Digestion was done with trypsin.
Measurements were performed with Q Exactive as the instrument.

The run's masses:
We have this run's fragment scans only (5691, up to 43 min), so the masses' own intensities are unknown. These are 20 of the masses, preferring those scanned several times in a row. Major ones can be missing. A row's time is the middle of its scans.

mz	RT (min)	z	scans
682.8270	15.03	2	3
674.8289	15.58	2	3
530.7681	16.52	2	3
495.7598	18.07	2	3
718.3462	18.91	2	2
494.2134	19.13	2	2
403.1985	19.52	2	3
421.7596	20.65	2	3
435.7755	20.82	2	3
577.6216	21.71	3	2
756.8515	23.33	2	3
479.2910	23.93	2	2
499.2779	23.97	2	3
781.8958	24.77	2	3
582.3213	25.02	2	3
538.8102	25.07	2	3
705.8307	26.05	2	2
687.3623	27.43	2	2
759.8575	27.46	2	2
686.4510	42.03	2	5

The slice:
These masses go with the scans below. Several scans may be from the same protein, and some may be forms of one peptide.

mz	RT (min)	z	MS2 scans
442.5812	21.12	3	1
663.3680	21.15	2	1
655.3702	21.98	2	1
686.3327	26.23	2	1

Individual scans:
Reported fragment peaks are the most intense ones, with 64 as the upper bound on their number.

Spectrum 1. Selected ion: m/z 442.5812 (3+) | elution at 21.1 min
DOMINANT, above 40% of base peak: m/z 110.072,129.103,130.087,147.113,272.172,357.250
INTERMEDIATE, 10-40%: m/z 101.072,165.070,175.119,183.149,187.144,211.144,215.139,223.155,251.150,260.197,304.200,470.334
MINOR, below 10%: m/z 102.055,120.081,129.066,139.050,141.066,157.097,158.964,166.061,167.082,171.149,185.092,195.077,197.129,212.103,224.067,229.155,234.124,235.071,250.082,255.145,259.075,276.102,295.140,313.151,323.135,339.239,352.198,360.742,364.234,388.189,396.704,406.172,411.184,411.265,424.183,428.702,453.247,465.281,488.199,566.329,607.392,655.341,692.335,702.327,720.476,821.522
Possible peptides:
1) M[+15.9949]QGATTIHLPLK, probability 0.99
Ions assigned:
- y1, 147.113
- y2, 260.197
- y3, 357.250
- y4, 470.334
- y5, 607.392
- y5²⁺, 304.200
- y6, 720.476
- y6²⁺, 360.742
- y7, 821.522
- y7²⁺, 411.265
- b2, 276.102
- b8²⁺, 428.702
- y1-H2O, 129.103
- y1-NH3, 130.087
- y3-H2O, 339.239
- b2-CH4SO, 212.103
- b2-NH3, 259.075
- b7-CH4SO, 655.341
- GA internal, 129.066
- LP-CO internal, 183.149
- TI-CO internal, 187.144
- TI-H2O internal, 197.129
- LP internal, 211.144
- TI internal, 215.139
- IH-CO internal, 223.155
- IH internal, 251.150
- TIH internal, 352.198
- IHL internal, 364.234
- TTIH internal, 453.247
- TIHL internal, 465.281
- immonium Q, 101.072
- immonium H, 110.072

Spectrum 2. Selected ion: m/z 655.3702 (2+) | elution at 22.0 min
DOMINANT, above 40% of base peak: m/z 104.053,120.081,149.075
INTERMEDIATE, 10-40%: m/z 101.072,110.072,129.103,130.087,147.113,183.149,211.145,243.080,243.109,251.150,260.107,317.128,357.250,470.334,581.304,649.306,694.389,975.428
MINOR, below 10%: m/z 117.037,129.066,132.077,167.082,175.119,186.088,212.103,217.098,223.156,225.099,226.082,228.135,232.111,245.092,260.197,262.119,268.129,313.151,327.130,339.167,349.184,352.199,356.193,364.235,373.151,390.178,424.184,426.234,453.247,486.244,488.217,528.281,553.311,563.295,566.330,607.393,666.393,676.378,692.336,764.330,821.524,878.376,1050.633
Relative to scan 1, the neutral mass is about 16.00 Da lighter. The peaks in common include that scan's y1, y2, y3, y4, y5 and y7. Moved by the same mass: that scan's b2 to 260.107.
Possible peptides:
1) MQGATTIHLPLK, probability 0.99
Ions assigned:
- y1, 147.113
- y2, 260.197
- y3, 357.250
- y4, 470.334
- y5, 607.393
- y7, 821.524
- y10, 1050.633
- b2, 260.107
- b3, 317.128
- y1-H2O, 129.103
- y1-NH3, 130.087
- b2-NH3, 243.080
- a2, 232.111
- TIH internal, 352.199
- IHL internal, 364.235
- TTIH internal, 453.247
- immonium Q, 101.072
- immonium M, 104.053
- immonium H, 110.072

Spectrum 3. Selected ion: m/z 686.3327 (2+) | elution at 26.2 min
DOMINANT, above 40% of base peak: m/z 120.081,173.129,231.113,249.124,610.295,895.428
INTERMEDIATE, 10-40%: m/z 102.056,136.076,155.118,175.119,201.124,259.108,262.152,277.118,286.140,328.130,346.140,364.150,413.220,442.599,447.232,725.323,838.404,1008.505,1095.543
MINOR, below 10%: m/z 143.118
Possible peptides:
1) EFSIGLDYGQSR, probability 0.99
Ions assigned:
- y1, 175.119
- y2, 262.152
- y4, 447.232
- y5, 610.295
- y6, 725.323
- y7, 838.404
- y8, 895.428
- y9, 1008.505
- y10, 1095.543
- b2, 277.118
- b3, 364.150
- b2-H2O, 259.108
- b3-H2O, 346.140
- a1, 102.056
- a2, 249.124
- SI-CO internal, 173.129
- SI internal, 201.124
- GLD internal, 286.140
- immonium F, 120.081
- immonium Y, 136.076

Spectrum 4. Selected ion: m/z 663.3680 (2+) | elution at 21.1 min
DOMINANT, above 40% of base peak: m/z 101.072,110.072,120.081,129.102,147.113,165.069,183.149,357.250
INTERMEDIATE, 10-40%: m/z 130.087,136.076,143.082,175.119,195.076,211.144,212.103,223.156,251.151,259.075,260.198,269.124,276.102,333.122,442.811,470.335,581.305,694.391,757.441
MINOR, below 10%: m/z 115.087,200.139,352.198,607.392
Same neutral mass as scan 1, in a different charge state and at about the same time. Shared peaks include that scan's b2, y1, y2, y3, y4 and y5.
Possible peptides:
1) M[+15.9949]QGATTIHLPLK, probability 0.99
Ions assigned:
- y1, 147.113
- y2, 260.198
- y3, 357.250
- y4, 470.335
- y5, 607.392
- b2, 276.102
- b3, 333.122
- y1-H2O, 129.102
- y1-NH3, 130.087
- b2-CH4SO, 212.103
- b2-NH3, 259.075
- b3-CH4SO, 269.124
- b11-H2O²⁺, 581.305
- TIH internal, 352.198
- immonium Q, 101.072
- immonium H, 110.072

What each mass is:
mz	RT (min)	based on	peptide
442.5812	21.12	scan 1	M[+15.9949]QGATTIHLPLK
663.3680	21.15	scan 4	M[+15.9949]QGATTIHLPLK
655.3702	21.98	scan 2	MQGATTIHLPLK
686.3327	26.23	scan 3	EFSIGLDYGQSR